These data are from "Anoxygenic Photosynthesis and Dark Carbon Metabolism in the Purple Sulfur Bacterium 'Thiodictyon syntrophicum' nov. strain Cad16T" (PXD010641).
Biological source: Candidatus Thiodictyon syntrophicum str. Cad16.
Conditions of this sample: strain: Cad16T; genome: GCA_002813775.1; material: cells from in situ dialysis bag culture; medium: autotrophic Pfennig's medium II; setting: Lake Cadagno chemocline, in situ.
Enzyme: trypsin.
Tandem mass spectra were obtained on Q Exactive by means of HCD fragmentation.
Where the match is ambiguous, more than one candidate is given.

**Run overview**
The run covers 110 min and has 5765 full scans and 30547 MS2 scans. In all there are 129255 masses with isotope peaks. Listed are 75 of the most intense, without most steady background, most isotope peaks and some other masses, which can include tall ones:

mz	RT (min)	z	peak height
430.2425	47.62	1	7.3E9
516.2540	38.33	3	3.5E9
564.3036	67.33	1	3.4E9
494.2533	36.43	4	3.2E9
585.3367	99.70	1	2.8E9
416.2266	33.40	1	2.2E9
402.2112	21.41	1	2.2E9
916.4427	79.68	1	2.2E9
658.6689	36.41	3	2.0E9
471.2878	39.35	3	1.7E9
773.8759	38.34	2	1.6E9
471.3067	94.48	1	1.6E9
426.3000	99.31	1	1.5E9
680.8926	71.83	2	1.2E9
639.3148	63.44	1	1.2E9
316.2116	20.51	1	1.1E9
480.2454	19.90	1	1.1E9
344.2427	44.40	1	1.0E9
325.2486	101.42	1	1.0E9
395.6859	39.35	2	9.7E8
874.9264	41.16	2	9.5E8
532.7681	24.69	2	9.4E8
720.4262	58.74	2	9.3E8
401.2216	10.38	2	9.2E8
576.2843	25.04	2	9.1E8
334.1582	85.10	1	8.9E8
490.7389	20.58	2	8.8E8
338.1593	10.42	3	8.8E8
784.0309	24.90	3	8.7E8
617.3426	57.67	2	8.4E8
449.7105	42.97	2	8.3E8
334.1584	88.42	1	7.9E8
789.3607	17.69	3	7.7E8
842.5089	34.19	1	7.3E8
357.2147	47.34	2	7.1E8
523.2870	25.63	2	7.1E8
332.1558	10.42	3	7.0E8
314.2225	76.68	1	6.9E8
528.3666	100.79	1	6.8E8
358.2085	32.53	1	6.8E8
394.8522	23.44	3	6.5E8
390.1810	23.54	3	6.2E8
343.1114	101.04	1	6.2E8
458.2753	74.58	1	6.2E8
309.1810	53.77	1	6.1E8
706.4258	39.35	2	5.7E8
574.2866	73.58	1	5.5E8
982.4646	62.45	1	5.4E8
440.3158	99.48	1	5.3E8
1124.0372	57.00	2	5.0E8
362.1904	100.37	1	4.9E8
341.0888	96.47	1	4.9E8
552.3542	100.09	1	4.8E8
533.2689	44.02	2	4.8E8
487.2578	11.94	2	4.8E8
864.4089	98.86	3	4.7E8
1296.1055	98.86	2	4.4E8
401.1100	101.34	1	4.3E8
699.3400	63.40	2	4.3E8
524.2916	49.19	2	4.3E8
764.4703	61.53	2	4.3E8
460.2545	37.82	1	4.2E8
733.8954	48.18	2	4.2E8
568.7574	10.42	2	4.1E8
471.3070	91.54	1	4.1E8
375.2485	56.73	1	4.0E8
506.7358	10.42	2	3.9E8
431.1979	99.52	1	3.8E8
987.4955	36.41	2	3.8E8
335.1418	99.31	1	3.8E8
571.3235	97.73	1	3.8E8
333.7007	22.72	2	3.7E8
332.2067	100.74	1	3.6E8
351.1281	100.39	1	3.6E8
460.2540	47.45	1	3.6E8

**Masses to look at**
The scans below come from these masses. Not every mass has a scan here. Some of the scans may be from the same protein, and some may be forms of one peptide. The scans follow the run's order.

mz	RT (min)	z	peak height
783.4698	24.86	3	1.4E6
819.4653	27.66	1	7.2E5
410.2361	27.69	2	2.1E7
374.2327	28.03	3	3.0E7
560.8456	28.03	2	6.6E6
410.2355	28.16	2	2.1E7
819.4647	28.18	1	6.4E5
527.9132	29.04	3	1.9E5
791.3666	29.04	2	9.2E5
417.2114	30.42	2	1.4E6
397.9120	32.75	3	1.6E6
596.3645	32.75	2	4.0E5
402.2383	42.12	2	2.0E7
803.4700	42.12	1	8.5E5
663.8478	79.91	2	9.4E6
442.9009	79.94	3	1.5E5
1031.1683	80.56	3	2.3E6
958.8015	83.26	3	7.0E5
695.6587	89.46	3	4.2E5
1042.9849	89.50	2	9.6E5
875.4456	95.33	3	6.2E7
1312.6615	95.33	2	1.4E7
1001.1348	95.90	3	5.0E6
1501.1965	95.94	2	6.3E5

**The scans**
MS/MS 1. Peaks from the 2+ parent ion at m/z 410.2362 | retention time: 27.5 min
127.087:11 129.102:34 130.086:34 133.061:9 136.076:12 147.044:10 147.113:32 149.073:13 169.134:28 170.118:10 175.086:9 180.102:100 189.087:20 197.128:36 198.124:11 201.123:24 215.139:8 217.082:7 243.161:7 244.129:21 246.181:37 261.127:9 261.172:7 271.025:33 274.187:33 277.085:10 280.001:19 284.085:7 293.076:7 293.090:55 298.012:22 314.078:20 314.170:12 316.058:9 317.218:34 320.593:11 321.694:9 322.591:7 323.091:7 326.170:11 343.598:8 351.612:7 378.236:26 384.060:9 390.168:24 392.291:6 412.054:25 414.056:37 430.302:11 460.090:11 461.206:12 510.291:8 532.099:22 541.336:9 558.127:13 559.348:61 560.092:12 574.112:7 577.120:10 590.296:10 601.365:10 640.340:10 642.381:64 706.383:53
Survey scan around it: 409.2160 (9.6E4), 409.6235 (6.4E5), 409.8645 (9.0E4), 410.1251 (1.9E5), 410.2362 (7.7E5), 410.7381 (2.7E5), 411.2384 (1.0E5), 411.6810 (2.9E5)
Ion assignments: {"y1 +K": 147.113, "y2 +V": 246.181, "y3 +A": 317.218, "y4 +L": 430.302, "y5 +E": 559.348, "y6 +M[Oxidation]": 706.383, "b2 +LM[Oxidation]": 261.127, "b3 +E": 390.168, "y1-H2O": 129.102, "y1-NH3": 130.086, "y5-H2O": 541.336, "y6-CH4SO": 642.381, "b2-CH4SO": 197.128, "b3-CH4SO": 326.170, "b5-CH4SO": 510.291, "parent-CH4SO++": 378.236, "int. ELA": 314.170, "int. M[Oxidation]ELA": 461.206}
ID: LM[Oxidation]ELAVK, probability 0.99
Source protein: Pyruvate, phosphate dikinase (THSYN_04510, A0A2K8U4G1, Candidatus Thiodictyon)

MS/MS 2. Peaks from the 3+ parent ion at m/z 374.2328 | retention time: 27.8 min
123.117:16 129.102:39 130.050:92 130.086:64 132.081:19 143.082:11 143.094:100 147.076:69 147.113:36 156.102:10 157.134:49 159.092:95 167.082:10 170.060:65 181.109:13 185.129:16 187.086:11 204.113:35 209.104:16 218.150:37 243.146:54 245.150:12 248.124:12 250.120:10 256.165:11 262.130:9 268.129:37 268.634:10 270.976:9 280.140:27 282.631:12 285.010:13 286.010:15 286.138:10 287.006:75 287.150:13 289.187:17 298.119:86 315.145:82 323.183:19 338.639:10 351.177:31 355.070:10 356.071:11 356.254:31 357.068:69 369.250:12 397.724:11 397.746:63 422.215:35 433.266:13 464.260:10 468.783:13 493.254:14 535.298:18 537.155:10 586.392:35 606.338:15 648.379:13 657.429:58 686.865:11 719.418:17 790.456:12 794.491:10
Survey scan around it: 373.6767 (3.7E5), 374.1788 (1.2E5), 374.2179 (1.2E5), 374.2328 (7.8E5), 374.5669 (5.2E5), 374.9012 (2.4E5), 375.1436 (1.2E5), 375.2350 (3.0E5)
Ion assignments: {"y1 +K": 147.113, "y2 +A": 218.150, "y3 +A": 289.187, "y6 +ALL": 586.392, "y7 +A": 657.429, "y8 +H": 794.491, "y8++": 397.746, "y9++ +A": 433.266, "y10++ +A": 468.783, "b2 +LA": 185.129, "b3 +A": 256.165, "b5 +AH": 464.260, "b6 +A": 535.298, "b7 +A": 606.338, "b8 +L": 719.418, "y1-H2O": 129.102, "y1-NH3": 130.086, "a2": 157.134, "int. AAH": 280.140, "int. AAAH": 351.177, "int. AALL": 369.250}
ID: LAAAHAALLAAK, probability 0.99
Source protein: Pyruvate, phosphate dikinase (THSYN_04510, A0A2K8U4G1, Candidatus Thiodictyon)

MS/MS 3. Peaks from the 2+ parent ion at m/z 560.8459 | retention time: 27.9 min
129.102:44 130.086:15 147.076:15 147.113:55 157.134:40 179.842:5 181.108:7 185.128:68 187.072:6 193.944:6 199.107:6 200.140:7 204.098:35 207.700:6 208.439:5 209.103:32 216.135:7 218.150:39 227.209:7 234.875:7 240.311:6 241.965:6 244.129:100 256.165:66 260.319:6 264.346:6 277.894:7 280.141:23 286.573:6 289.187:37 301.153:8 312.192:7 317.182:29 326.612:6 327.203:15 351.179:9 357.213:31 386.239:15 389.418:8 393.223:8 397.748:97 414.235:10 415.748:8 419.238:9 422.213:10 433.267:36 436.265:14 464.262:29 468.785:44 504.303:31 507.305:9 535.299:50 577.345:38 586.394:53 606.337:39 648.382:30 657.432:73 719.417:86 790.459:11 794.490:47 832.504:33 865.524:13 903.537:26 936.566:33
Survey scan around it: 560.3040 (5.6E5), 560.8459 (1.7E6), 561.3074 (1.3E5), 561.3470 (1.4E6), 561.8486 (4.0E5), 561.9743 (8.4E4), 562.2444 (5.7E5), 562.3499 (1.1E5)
The same neutral mass as scan 2, at another charge and at about the same time. The peaks in common include that scan's y2, y3, y6, y7, y8, y8++, y9++ and y10++.
Ion assignments: {"y1 +K": 147.113, "y2 +A": 218.150, "y3 +A": 289.187, "y6 +ALL": 586.394, "y7 +A": 657.432, "y8 +H": 794.490, "y8++": 397.748, "y9 +A": 865.524, "y9++": 433.267, "y10 +A": 936.566, "y10++": 468.785, "y11++ +A": 504.303, "b2 +LA": 185.128, "b3 +A": 256.165, "b4 +A": 327.203, "b5 +H": 464.262, "b6 +A": 535.299, "b7 +A": 606.337, "b8 +L": 719.417, "b9 +L": 832.504, "b10 +A": 903.537, "y1-H2O": 129.102, "y1-NH3": 130.086, "y2-H2O": 200.140, "a2": 157.134, "a5": 436.265, "a6": 507.305, "int. AH-CO": 181.108, "int. AH": 209.103, "int. AAH": 280.141, "int. AAAH": 351.179, "int. HAAL": 393.223}
ID: LAAAHAALLAAK, probability 0.99
Source protein: Pyruvate, phosphate dikinase (THSYN_04510, A0A2K8U4G1, Candidatus Thiodictyon)

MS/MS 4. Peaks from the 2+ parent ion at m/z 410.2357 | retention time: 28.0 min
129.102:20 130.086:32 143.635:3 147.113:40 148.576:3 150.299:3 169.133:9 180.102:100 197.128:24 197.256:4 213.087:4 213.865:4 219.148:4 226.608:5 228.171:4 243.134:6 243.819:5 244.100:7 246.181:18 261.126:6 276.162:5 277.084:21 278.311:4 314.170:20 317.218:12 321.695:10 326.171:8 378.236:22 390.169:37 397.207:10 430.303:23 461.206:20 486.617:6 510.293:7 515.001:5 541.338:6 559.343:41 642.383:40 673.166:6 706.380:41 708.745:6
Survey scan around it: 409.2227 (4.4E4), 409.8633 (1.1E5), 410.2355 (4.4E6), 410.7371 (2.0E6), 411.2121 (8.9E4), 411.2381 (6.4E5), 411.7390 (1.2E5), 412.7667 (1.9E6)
The same precursor as scan 1. Shared peaks include scan 1's b2, b3, y1, y2, y3, y4, y5 and y6.
Ion assignments: {"y1 +K": 147.113, "y2 +V": 246.181, "y3 +A": 317.218, "y4 +L": 430.303, "y5 +E": 559.343, "y6 +M[Oxidation]": 706.380, "b2 +LM[Oxidation]": 261.126, "b3 +E": 390.169, "y1-H2O": 129.102, "y1-NH3": 130.086, "y2-H2O": 228.171, "y5-H2O": 541.338, "y6-CH4SO": 642.383, "b2-CH4SO": 197.128, "b3-CH4SO": 326.171, "b5-CH4SO": 510.293, "parent-CH4SO++": 378.236, "int. ELA": 314.170, "int. M[Oxidation]ELA": 461.206}
ID: LM[Oxidation]ELAVK, probability 0.99
Source protein: Pyruvate, phosphate dikinase (THSYN_04510, A0A2K8U4G1, Candidatus Thiodictyon)

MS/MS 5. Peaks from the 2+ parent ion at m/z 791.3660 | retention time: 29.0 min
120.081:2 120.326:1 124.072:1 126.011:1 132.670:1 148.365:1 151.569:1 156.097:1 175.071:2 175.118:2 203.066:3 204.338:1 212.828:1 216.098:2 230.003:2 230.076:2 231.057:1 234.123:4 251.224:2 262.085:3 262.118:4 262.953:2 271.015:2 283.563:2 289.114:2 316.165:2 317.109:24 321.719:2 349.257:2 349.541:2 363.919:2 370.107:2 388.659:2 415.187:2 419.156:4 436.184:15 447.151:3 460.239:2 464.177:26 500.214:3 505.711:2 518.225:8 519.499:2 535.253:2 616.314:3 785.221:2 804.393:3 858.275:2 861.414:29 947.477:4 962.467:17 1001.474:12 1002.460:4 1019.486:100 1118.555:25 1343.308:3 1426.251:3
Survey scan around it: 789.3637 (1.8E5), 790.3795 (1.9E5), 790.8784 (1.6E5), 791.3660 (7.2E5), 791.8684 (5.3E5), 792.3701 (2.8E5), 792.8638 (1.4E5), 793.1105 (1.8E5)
Ion assignments: {"y1 +R": 175.118, "y6": 616.314, "y8 +ST": 804.393, "y9 +G": 861.414, "y10 +T": 962.467, "y11 +G": 1019.486, "y12 +V": 1118.555, "b2 +SD": 203.066, "b3 +N": 317.109, "b4 +F": 464.177, "y11-H2O": 1001.474, "y11-NH3": 1002.460, "b4-NH3": 447.151, "a2": 175.071, "a3": 289.114, "a4": 436.184, "int. TN": 216.098, "int. DN": 230.076, "int. NF-CO": 234.123, "int. NF": 262.118, "imm(F)": 120.081}
ID: SDNFVGTGSTNAANAR, probability 0.99
Source protein: Pyruvate-binding protein (THSYN_30795, A0A2K8UI93, Candidatus Thiodictyon)

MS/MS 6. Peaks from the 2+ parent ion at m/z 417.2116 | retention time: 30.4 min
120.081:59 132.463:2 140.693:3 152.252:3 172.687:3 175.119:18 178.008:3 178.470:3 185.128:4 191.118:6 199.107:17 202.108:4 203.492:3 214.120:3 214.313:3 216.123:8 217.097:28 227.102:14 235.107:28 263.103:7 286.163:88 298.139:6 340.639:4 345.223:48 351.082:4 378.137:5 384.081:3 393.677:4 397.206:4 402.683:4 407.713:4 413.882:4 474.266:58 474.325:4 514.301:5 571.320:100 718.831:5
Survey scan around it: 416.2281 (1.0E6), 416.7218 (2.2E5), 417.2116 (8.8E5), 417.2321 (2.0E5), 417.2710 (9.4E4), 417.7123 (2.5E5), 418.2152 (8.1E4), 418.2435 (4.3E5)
Ion assignments: {"y1 +R": 175.119, "y3 +AV": 345.223, "y4 +E": 474.266, "y5 +P": 571.320, "y5++": 286.163, "b2 +FD": 263.103, "a2": 235.107, "int. PE-CO": 199.107, "int. PE": 227.102, "int. PEA": 298.139, "int. PEAV": 397.206, "imm(F)": 120.081}
ID: FDPEAVR, probability 0.95
Source protein: Pyruvate-binding protein (THSYN_30795, A0A2K8UI93, Candidatus Thiodictyon)

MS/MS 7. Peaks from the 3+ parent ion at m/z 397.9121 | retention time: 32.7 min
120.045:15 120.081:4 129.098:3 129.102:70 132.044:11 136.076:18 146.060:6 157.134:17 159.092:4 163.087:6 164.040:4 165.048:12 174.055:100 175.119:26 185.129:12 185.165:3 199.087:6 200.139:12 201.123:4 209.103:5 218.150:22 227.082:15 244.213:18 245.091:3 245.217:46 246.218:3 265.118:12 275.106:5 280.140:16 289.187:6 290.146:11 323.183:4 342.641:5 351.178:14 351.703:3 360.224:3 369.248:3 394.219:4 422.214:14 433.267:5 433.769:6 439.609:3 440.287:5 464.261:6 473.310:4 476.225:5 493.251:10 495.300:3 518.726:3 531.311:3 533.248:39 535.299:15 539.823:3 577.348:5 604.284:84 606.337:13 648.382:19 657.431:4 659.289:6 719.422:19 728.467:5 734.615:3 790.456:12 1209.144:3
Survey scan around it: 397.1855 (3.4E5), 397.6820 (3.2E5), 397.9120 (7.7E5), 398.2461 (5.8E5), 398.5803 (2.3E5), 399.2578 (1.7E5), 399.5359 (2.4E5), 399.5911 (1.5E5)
Compared with scan 3, the neutral mass is about 71.04 Da heavier. Shared peaks include scan 3's b2, b5, b6, b7 and b8. Moved by the same mass: scan 3's y1 to 218.150 (y2 here), y2 to 289.187 (y3 here), y3 to 360.224 (y4 here), y6 to 657.431 (y7 here), y7 to 728.467 (y8 here).
Ion assignments: {"y2 +KA": 218.150, "y3 +A": 289.187, "y4 +A": 360.224, "y5 +L": 473.310, "y7 +AL": 657.431, "y8 +A": 728.467, "y9++ +H": 433.267, "y12++ +AAA": 539.823, "b2 +LA": 185.129, "b5 +AAH": 464.261, "b6 +A": 535.299, "b7 +A": 606.337, "b8 +L": 719.422, "y2-H2O": 200.139, "y2-NH3": 201.123, "y12-NH3++": 531.311, "a2": 157.134}
ID: LAAAHAALLAAKA, probability 0.99
Source protein: Pyruvate, phosphate dikinase (THSYN_04510, A0A2K8U4G1, Candidatus Thiodictyon)

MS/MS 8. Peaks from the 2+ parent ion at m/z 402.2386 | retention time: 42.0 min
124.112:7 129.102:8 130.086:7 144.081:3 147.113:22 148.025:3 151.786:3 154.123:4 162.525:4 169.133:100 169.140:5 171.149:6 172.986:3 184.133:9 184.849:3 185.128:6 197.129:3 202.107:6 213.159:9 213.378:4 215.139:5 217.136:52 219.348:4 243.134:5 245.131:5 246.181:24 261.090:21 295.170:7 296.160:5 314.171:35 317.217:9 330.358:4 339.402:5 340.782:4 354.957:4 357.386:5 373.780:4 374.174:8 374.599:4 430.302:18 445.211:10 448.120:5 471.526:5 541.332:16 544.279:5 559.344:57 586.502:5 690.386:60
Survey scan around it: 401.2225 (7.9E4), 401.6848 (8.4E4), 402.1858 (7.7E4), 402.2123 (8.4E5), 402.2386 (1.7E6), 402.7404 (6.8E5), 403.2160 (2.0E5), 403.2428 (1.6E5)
Against scan 4, this peptide measures about 15.99 Da lighter. Recurring here: that scan's y1, y2, y3, y4 and y5. Moved by the same mass: that scan's b2 to 245.131, b3 to 374.174, y6 to 690.386.
Ion assignments: {"y1 +K": 147.113, "y2 +V": 246.181, "y3 +A": 317.217, "y4 +L": 430.302, "y5 +E": 559.344, "y6 +M": 690.386, "b2 +LM": 245.131, "b3 +E": 374.174, "y1-H2O": 129.102, "y1-NH3": 130.086, "y5-H2O": 541.332, "a2": 217.136, "int. LA": 185.128, "int. EL-CO": 215.139, "int. EL": 243.134, "int. ME": 261.090, "int. ELA-H2O": 296.160, "int. ELA": 314.171, "int. MELA": 445.211}
ID: LMELAVK, probability 0.99
Source protein: Pyruvate, phosphate dikinase (THSYN_04510, A0A2K8U4G1, Candidatus Thiodictyon)

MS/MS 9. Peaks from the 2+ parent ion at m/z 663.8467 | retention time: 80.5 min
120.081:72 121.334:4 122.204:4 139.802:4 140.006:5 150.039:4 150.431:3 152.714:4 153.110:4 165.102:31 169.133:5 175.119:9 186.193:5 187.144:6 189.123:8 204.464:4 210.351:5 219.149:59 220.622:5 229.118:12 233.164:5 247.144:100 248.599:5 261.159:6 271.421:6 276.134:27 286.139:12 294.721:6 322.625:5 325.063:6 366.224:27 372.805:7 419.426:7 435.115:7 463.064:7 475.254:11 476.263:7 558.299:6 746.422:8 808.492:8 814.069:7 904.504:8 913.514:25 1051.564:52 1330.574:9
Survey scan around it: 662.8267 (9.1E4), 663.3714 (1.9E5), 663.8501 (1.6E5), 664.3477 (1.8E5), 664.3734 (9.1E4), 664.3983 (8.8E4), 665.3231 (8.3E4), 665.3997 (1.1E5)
Ion assignments: {"y1 +R": 175.119, "y6": 746.422, "y8 +GT": 904.504, "y9 +F": 1051.564, "b2 +FQ": 276.134, "imm(F)": 120.081}
ID: FQFGTMIEVVR, probability 0.90
Source protein: Pyruvate, phosphate dikinase (THSYN_04510, A0A2K8U4G1, Candidatus Thiodictyon)

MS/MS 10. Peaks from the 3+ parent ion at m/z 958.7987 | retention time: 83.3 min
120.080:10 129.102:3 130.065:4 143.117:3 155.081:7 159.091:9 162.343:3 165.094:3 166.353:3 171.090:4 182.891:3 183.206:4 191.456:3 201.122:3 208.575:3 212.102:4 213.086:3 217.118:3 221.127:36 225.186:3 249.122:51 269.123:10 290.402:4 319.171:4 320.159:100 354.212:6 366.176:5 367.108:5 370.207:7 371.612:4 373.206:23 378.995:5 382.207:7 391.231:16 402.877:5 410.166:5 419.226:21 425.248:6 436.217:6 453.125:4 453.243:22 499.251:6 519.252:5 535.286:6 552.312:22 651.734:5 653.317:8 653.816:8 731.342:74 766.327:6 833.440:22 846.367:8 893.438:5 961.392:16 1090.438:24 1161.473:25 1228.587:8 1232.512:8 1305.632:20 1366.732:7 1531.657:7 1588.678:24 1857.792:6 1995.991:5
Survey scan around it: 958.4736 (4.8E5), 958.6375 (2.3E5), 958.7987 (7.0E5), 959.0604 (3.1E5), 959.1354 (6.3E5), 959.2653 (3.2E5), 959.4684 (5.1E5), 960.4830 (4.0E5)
Ion assignments: {"y3 +SGR": 319.171, "y7": 731.342, "y7++": 366.176, "y8 +D": 846.367, "y9 +D": 961.392, "y10 +E": 1090.438, "y11 +A": 1161.473, "y12 +A": 1232.512, "y15 +PTT": 1531.657, "y15++": 766.327, "y16 +G": 1588.678, "y25++": 1228.587, "b2 +TF": 249.122, "b3 +A": 320.159, "b4 +V": 419.226, "a2": 221.127, "a4": 391.231, "int. PG": 155.081, "int. VT": 201.122, "int. PN": 212.102, "int. DP": 213.086, "int. AVTT": 373.206, "imm(F)": 120.080}
ID: TFAVPGN[Deamidated]LAVTTLGPTTAAEDDPNNSSGR, probability 0.85; alternatively TFAVPGNLAVTTLGPTTAAEDDPNNSSGR picked at isotope +1, probability 0.05
Source protein: Pyruvate-binding protein (THSYN_30795, A0A2K8UI93, Candidatus Thiodictyon)

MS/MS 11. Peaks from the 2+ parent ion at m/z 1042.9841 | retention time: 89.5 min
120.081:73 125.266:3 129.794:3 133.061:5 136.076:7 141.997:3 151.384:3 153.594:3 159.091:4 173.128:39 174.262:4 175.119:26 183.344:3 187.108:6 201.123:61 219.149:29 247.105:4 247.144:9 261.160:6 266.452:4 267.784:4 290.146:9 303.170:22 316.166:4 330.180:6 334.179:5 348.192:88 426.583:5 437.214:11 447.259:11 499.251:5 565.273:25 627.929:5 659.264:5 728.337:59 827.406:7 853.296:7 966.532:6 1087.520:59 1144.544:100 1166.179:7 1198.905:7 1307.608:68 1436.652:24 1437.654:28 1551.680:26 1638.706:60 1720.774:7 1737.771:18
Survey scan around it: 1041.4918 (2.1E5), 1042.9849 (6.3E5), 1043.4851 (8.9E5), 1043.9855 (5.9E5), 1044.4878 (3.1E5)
Ion assignments: {"y1 +R": 175.119, "y2 +D": 290.146, "y3 +F": 437.214, "y4 +Q": 565.273, "y5 +Y": 728.337, "y6 +V": 827.406, "y8 +PY": 1087.520, "y9 +G": 1144.544, "y10 +Y": 1307.608, "y11 +E": 1436.652, "y12 +D": 1551.680, "y13 +S": 1638.706, "y14 +V": 1737.771, "b2 +SL": 201.123, "b3 +F": 348.192, "b4 +V": 447.259, "b3-H2O": 330.180, "a2": 173.128, "int. VS": 187.108, "int. FV-CO": 219.149, "int. FV": 247.144, "int. LF": 261.160, "int. FVS-H2O": 316.166, "int. FVS": 334.179, "imm(F)": 120.081, "imm(Y)": 136.076, "y11 iso1": 1437.654}
ID: SLFVSDEYGPYVYQFDR, probability 0.99
Source protein: Pyruvate-binding protein (THSYN_30795, A0A2K8UI93, Candidatus Thiodictyon)

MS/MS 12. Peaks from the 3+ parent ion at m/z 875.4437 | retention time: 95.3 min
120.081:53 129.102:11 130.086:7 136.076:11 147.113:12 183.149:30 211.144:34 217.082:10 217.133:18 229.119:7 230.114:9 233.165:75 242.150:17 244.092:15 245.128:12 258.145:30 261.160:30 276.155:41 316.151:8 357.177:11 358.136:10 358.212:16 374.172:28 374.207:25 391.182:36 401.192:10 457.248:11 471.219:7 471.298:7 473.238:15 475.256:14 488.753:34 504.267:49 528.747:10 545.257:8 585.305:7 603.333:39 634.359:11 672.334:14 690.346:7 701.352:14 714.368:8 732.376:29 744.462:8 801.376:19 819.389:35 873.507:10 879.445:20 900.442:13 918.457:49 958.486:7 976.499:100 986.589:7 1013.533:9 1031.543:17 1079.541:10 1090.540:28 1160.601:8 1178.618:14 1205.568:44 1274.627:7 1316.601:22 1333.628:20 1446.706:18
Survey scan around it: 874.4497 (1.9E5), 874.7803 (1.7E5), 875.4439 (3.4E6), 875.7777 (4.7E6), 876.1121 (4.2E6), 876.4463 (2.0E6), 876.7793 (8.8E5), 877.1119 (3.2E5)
Ion assignments: {"y1 +K": 147.113, "y2 +E": 276.155, "y3 +D": 391.182, "y4 +L": 504.267, "y5 +V": 603.333, "y6 +E": 732.376, "y7 +F": 879.445, "y8 +P": 976.499, "y8++": 488.753, "y9 +N": 1090.540, "y10 +D": 1205.568, "y11 +Q": 1333.628, "y12 +L": 1446.706, "b2 +FL": 261.160, "b3 +P": 358.212, "b4 +L": 471.298, "b5 +Y": 634.359, "b9": 1079.541, "b10 +V": 1178.618, "y1-H2O": 129.102, "y1-NH3": 130.086, "y2-H2O": 258.145, "y6-H2O": 714.368, "y8-H2O": 958.486, "y11-NH3": 1316.601, "b10-H2O": 1160.601, "a2": 233.165, "int. LP-CO": 183.149, "int. LP": 211.144, "int. SE": 217.082, "int. PF-CO": 217.133, "int. EV": 229.119, "int. TQ": 230.114, "int. LQ": 242.150, "int. QD": 244.092, "int. PF": 245.128, "int. SEV": 316.151, "int. LQD": 357.177, "int. QDN": 358.136, "int. PFE": 374.172, "int. PLY": 374.207, "int. LQDN": 471.219, "int. PFEV": 473.238, "int. PLYT": 475.256, "int. PLYTQS": 690.346, "int. PFEVLD": 701.352, "imm(F)": 120.081, "imm(Y)": 136.076}
ID: FLPLYTQSEVLQDNPFEVLDEK, probability 0.99
Source protein: Pyruvate, phosphate dikinase (THSYN_04510, A0A2K8U4G1, Candidatus Thiodictyon)

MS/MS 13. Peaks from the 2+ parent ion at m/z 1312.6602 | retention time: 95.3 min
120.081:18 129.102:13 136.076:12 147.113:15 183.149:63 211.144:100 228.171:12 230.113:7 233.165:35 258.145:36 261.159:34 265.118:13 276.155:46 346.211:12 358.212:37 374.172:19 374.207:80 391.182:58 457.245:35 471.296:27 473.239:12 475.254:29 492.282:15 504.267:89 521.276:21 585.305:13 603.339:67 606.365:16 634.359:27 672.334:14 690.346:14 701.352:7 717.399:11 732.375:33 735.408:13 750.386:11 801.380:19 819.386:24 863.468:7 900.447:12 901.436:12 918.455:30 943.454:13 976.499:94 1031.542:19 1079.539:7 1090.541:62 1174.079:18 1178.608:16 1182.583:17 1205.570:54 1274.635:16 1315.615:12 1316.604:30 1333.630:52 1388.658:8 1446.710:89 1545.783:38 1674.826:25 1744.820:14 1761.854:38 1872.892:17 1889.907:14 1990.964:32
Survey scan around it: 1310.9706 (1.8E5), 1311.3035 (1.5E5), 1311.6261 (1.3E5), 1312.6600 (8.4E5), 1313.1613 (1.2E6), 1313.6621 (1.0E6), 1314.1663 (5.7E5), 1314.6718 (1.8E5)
The same neutral mass as scan 12, in a different charge state and at about the same time. The peaks in common include scan 12's y4, y5, y6, y8, y9, y10, y11 and y12.
Ion assignments: {"y1 +K": 147.113, "y2 +E": 276.155, "y3 +D": 391.182, "y4 +L": 504.267, "y5 +V": 603.339, "y6 +E": 732.375, "y8 +PF": 976.499, "y9 +N": 1090.541, "y10 +D": 1205.570, "y11 +Q": 1333.630, "y12 +L": 1446.710, "y13 +V": 1545.783, "y14 +E": 1674.826, "y15 +S": 1761.854, "y16 +Q": 1889.907, "y17 +T": 1990.964, "y20++ +PLY": 1182.583, "b2 +FL": 261.159, "b3 +P": 358.212, "b4 +L": 471.296, "b5 +Y": 634.359, "b6 +T": 735.408, "b7 +Q": 863.468, "b9 +SE": 1079.539, "b10 +V": 1178.608, "y1-H2O": 129.102, "y2-H2O": 258.145, "y11-H2O": 1315.615, "y11-NH3": 1316.604, "y15-NH3": 1744.820, "y16-NH3": 1872.892, "y20-NH3++": 1174.079, "b6-H2O": 717.399, "a2": 233.165, "a5": 606.365, "int. LP-CO": 183.149, "int. LP": 211.144, "int. TQ": 230.113, "int. YT": 265.118, "int. PFE": 374.172, "int. PLY": 374.207, "int. PFEV": 473.239, "int. PLYT": 475.254, "int. PLYTQS": 690.346, "int. PFEVLD": 701.352, "imm(F)": 120.081, "imm(Y)": 136.076}
ID: FLPLYTQSEVLQDNPFEVLDEK, probability 0.99
Source protein: Pyruvate, phosphate dikinase (THSYN_04510, A0A2K8U4G1, Candidatus Thiodictyon)

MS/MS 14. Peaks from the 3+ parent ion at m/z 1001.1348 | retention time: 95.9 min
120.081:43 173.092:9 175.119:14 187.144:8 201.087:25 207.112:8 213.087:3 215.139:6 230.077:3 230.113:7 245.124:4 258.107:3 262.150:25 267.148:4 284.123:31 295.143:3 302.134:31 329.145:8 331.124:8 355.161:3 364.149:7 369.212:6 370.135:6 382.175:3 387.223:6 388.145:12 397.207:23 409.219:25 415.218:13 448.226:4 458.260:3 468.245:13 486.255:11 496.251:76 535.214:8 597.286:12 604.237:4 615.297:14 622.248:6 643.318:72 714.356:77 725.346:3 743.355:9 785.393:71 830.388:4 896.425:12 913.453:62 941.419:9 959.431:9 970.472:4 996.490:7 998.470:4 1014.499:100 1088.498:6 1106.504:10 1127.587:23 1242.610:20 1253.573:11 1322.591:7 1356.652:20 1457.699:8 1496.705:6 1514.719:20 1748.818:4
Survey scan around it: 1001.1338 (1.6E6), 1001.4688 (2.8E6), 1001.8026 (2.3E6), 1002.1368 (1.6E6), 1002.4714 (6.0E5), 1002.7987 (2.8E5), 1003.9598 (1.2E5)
Ion assignments: {"y1 +R": 175.119, "y2 +S": 262.150, "y3 +F": 409.219, "y4 +S": 496.251, "y5 +F": 643.318, "y6 +A": 714.356, "y7 +A": 785.393, "y8 +Q": 913.453, "y9 +T": 1014.499, "y10 +L": 1127.587, "y11 +D": 1242.610, "y12 +N": 1356.652, "y13 +T": 1457.699, "y14 +G": 1514.719, "y16 +SF": 1748.818, "b2 +AE": 201.087, "b3 +T": 302.134, "b4 +L": 415.218, "b5 +A": 486.255, "b6 +E": 615.297, "b7 +Q": 743.355, "b8 +S": 830.388, "b9 +E": 959.431, "b10 +F": 1106.504, "b11 +F": 1253.573, "y2-NH3": 245.124, "y8-NH3": 896.425, "y8-H2O++": 448.226, "y9-H2O": 996.490, "y14-H2O": 1496.705, "b3-H2O": 284.123, "b4-H2O": 397.207, "b5-H2O": 468.245, "b6-H2O": 597.286, "b7-H2O": 725.346, "b9-H2O": 941.419, "b12-H2O": 1322.591, "a2": 173.092, "a4": 387.223, "a5": 458.260, "int. TL-CO": 187.144, "int. TL": 215.139, "int. ND": 230.077, "int. TQ": 230.113, "int. EQ": 258.107, "int. FF-CO": 267.148, "int. FF": 295.143, "int. AEQ": 329.145, "int. TND": 331.124, "int. SEF": 364.149, "int. FFS": 382.175, "int. GTND": 388.145, "imm(F)": 120.081}
ID: AETLAEQSEFFSFGTNDLTQAAFSFSR, probability 0.99
Source protein: Pyruvate, phosphate dikinase (THSYN_04510, A0A2K8U4G1, Candidatus Thiodictyon)

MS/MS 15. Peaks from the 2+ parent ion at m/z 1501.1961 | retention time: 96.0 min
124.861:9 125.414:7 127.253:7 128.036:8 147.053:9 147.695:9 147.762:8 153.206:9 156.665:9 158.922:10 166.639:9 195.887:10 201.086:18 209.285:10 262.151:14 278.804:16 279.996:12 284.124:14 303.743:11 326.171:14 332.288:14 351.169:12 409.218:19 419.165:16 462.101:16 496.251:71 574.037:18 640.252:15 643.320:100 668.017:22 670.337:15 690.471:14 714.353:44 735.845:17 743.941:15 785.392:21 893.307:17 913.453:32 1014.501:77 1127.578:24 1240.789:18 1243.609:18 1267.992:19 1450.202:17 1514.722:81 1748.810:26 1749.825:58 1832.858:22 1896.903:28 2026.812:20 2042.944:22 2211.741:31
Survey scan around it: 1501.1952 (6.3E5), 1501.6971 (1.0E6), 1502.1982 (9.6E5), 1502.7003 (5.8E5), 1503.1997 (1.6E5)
Same neutral mass as scan 14, in a different charge state and at about the same time. Recurring here: that scan's y5, y6, y7, y8, y9, y10, y14 and y16.
Ion assignments: {"y2 +SR": 262.151, "y3 +F": 409.218, "y4 +S": 496.251, "y5 +F": 643.320, "y6 +A": 714.353, "y7 +A": 785.392, "y8 +Q": 913.453, "y9 +T": 1014.501, "y10 +L": 1127.578, "y14": 1514.722, "y16 +SF": 1748.810, "y18 +FF": 2042.944, "b2 +AE": 201.086, "b3-H2O": 284.124}
ID: AETLAEQSEFFSFGTNDLTQAAFSFSR, probability 0.99
Source protein: Pyruvate, phosphate dikinase (THSYN_04510, A0A2K8U4G1, Candidatus Thiodictyon)

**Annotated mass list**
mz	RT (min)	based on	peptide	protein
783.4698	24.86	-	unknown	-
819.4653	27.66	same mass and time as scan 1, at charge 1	LM[Oxidation]ELAVK	Pyruvate, phosphate dikinase (A0A2K8U4G1)
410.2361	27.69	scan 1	LM[Oxidation]ELAVK	Pyruvate, phosphate dikinase (A0A2K8U4G1)
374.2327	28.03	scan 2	LAAAHAALLAAK	Pyruvate, phosphate dikinase (A0A2K8U4G1)
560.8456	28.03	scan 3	LAAAHAALLAAK	Pyruvate, phosphate dikinase (A0A2K8U4G1)
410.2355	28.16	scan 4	LM[Oxidation]ELAVK	Pyruvate, phosphate dikinase (A0A2K8U4G1)
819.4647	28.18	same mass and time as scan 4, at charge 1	LM[Oxidation]ELAVK	Pyruvate, phosphate dikinase (A0A2K8U4G1)
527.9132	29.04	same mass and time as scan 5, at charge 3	SDNFVGTGSTNAANAR	Pyruvate-binding protein (A0A2K8UI93)
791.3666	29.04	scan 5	SDNFVGTGSTNAANAR	Pyruvate-binding protein (A0A2K8UI93)
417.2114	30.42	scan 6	FDPEAVR	Pyruvate-binding protein (A0A2K8UI93)
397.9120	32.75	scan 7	LAAAHAALLAAKA	Pyruvate, phosphate dikinase (A0A2K8U4G1)
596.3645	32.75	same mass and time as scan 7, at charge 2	LAAAHAALLAAKA	Pyruvate, phosphate dikinase (A0A2K8U4G1)
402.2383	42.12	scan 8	LMELAVK	Pyruvate, phosphate dikinase (A0A2K8U4G1)
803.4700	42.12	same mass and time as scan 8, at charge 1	LMELAVK	Pyruvate, phosphate dikinase (A0A2K8U4G1)
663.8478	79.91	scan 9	FQFGTMIEVVR	Pyruvate, phosphate dikinase (A0A2K8U4G1)
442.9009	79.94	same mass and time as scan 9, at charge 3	FQFGTMIEVVR	Pyruvate, phosphate dikinase (A0A2K8U4G1)
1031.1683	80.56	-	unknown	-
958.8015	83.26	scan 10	TFAVPGN[Deamidated]LAVTTLGPTTAAEDDPNNSSGR	Pyruvate-binding protein (A0A2K8UI93)
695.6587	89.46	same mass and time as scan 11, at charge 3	SLFVSDEYGPYVYQFDR	Pyruvate-binding protein (A0A2K8UI93)
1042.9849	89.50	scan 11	SLFVSDEYGPYVYQFDR	Pyruvate-binding protein (A0A2K8UI93)
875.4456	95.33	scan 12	FLPLYTQSEVLQDNPFEVLDEK	Pyruvate, phosphate dikinase (A0A2K8U4G1)
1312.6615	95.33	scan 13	FLPLYTQSEVLQDNPFEVLDEK	Pyruvate, phosphate dikinase (A0A2K8U4G1)
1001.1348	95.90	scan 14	AETLAEQSEFFSFGTNDLTQAAFSFSR	Pyruvate, phosphate dikinase (A0A2K8U4G1)
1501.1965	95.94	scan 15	AETLAEQSEFFSFGTNDLTQAAFSFSR	Pyruvate, phosphate dikinase (A0A2K8U4G1)

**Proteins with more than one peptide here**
- Scans 1, 2, 3, 4, 7, 8, 9, 12, 13, 14 and 15: 6 peptides of Pyruvate, phosphate dikinase (THSYN_04510, A0A2K8U4G1, Candidatus Thiodictyon). These scans cover residues 786-796, 801-827, 834-855, 860-866 and 913-925 of its 925 residues.
- Scans 5, 6, 10 and 11: 4 peptides of Pyruvate-binding protein (THSYN_30795, A0A2K8UI93, Candidatus Thiodictyon). These scans cover residues 174-196, 203-219 and 227-255 of its 491 residues.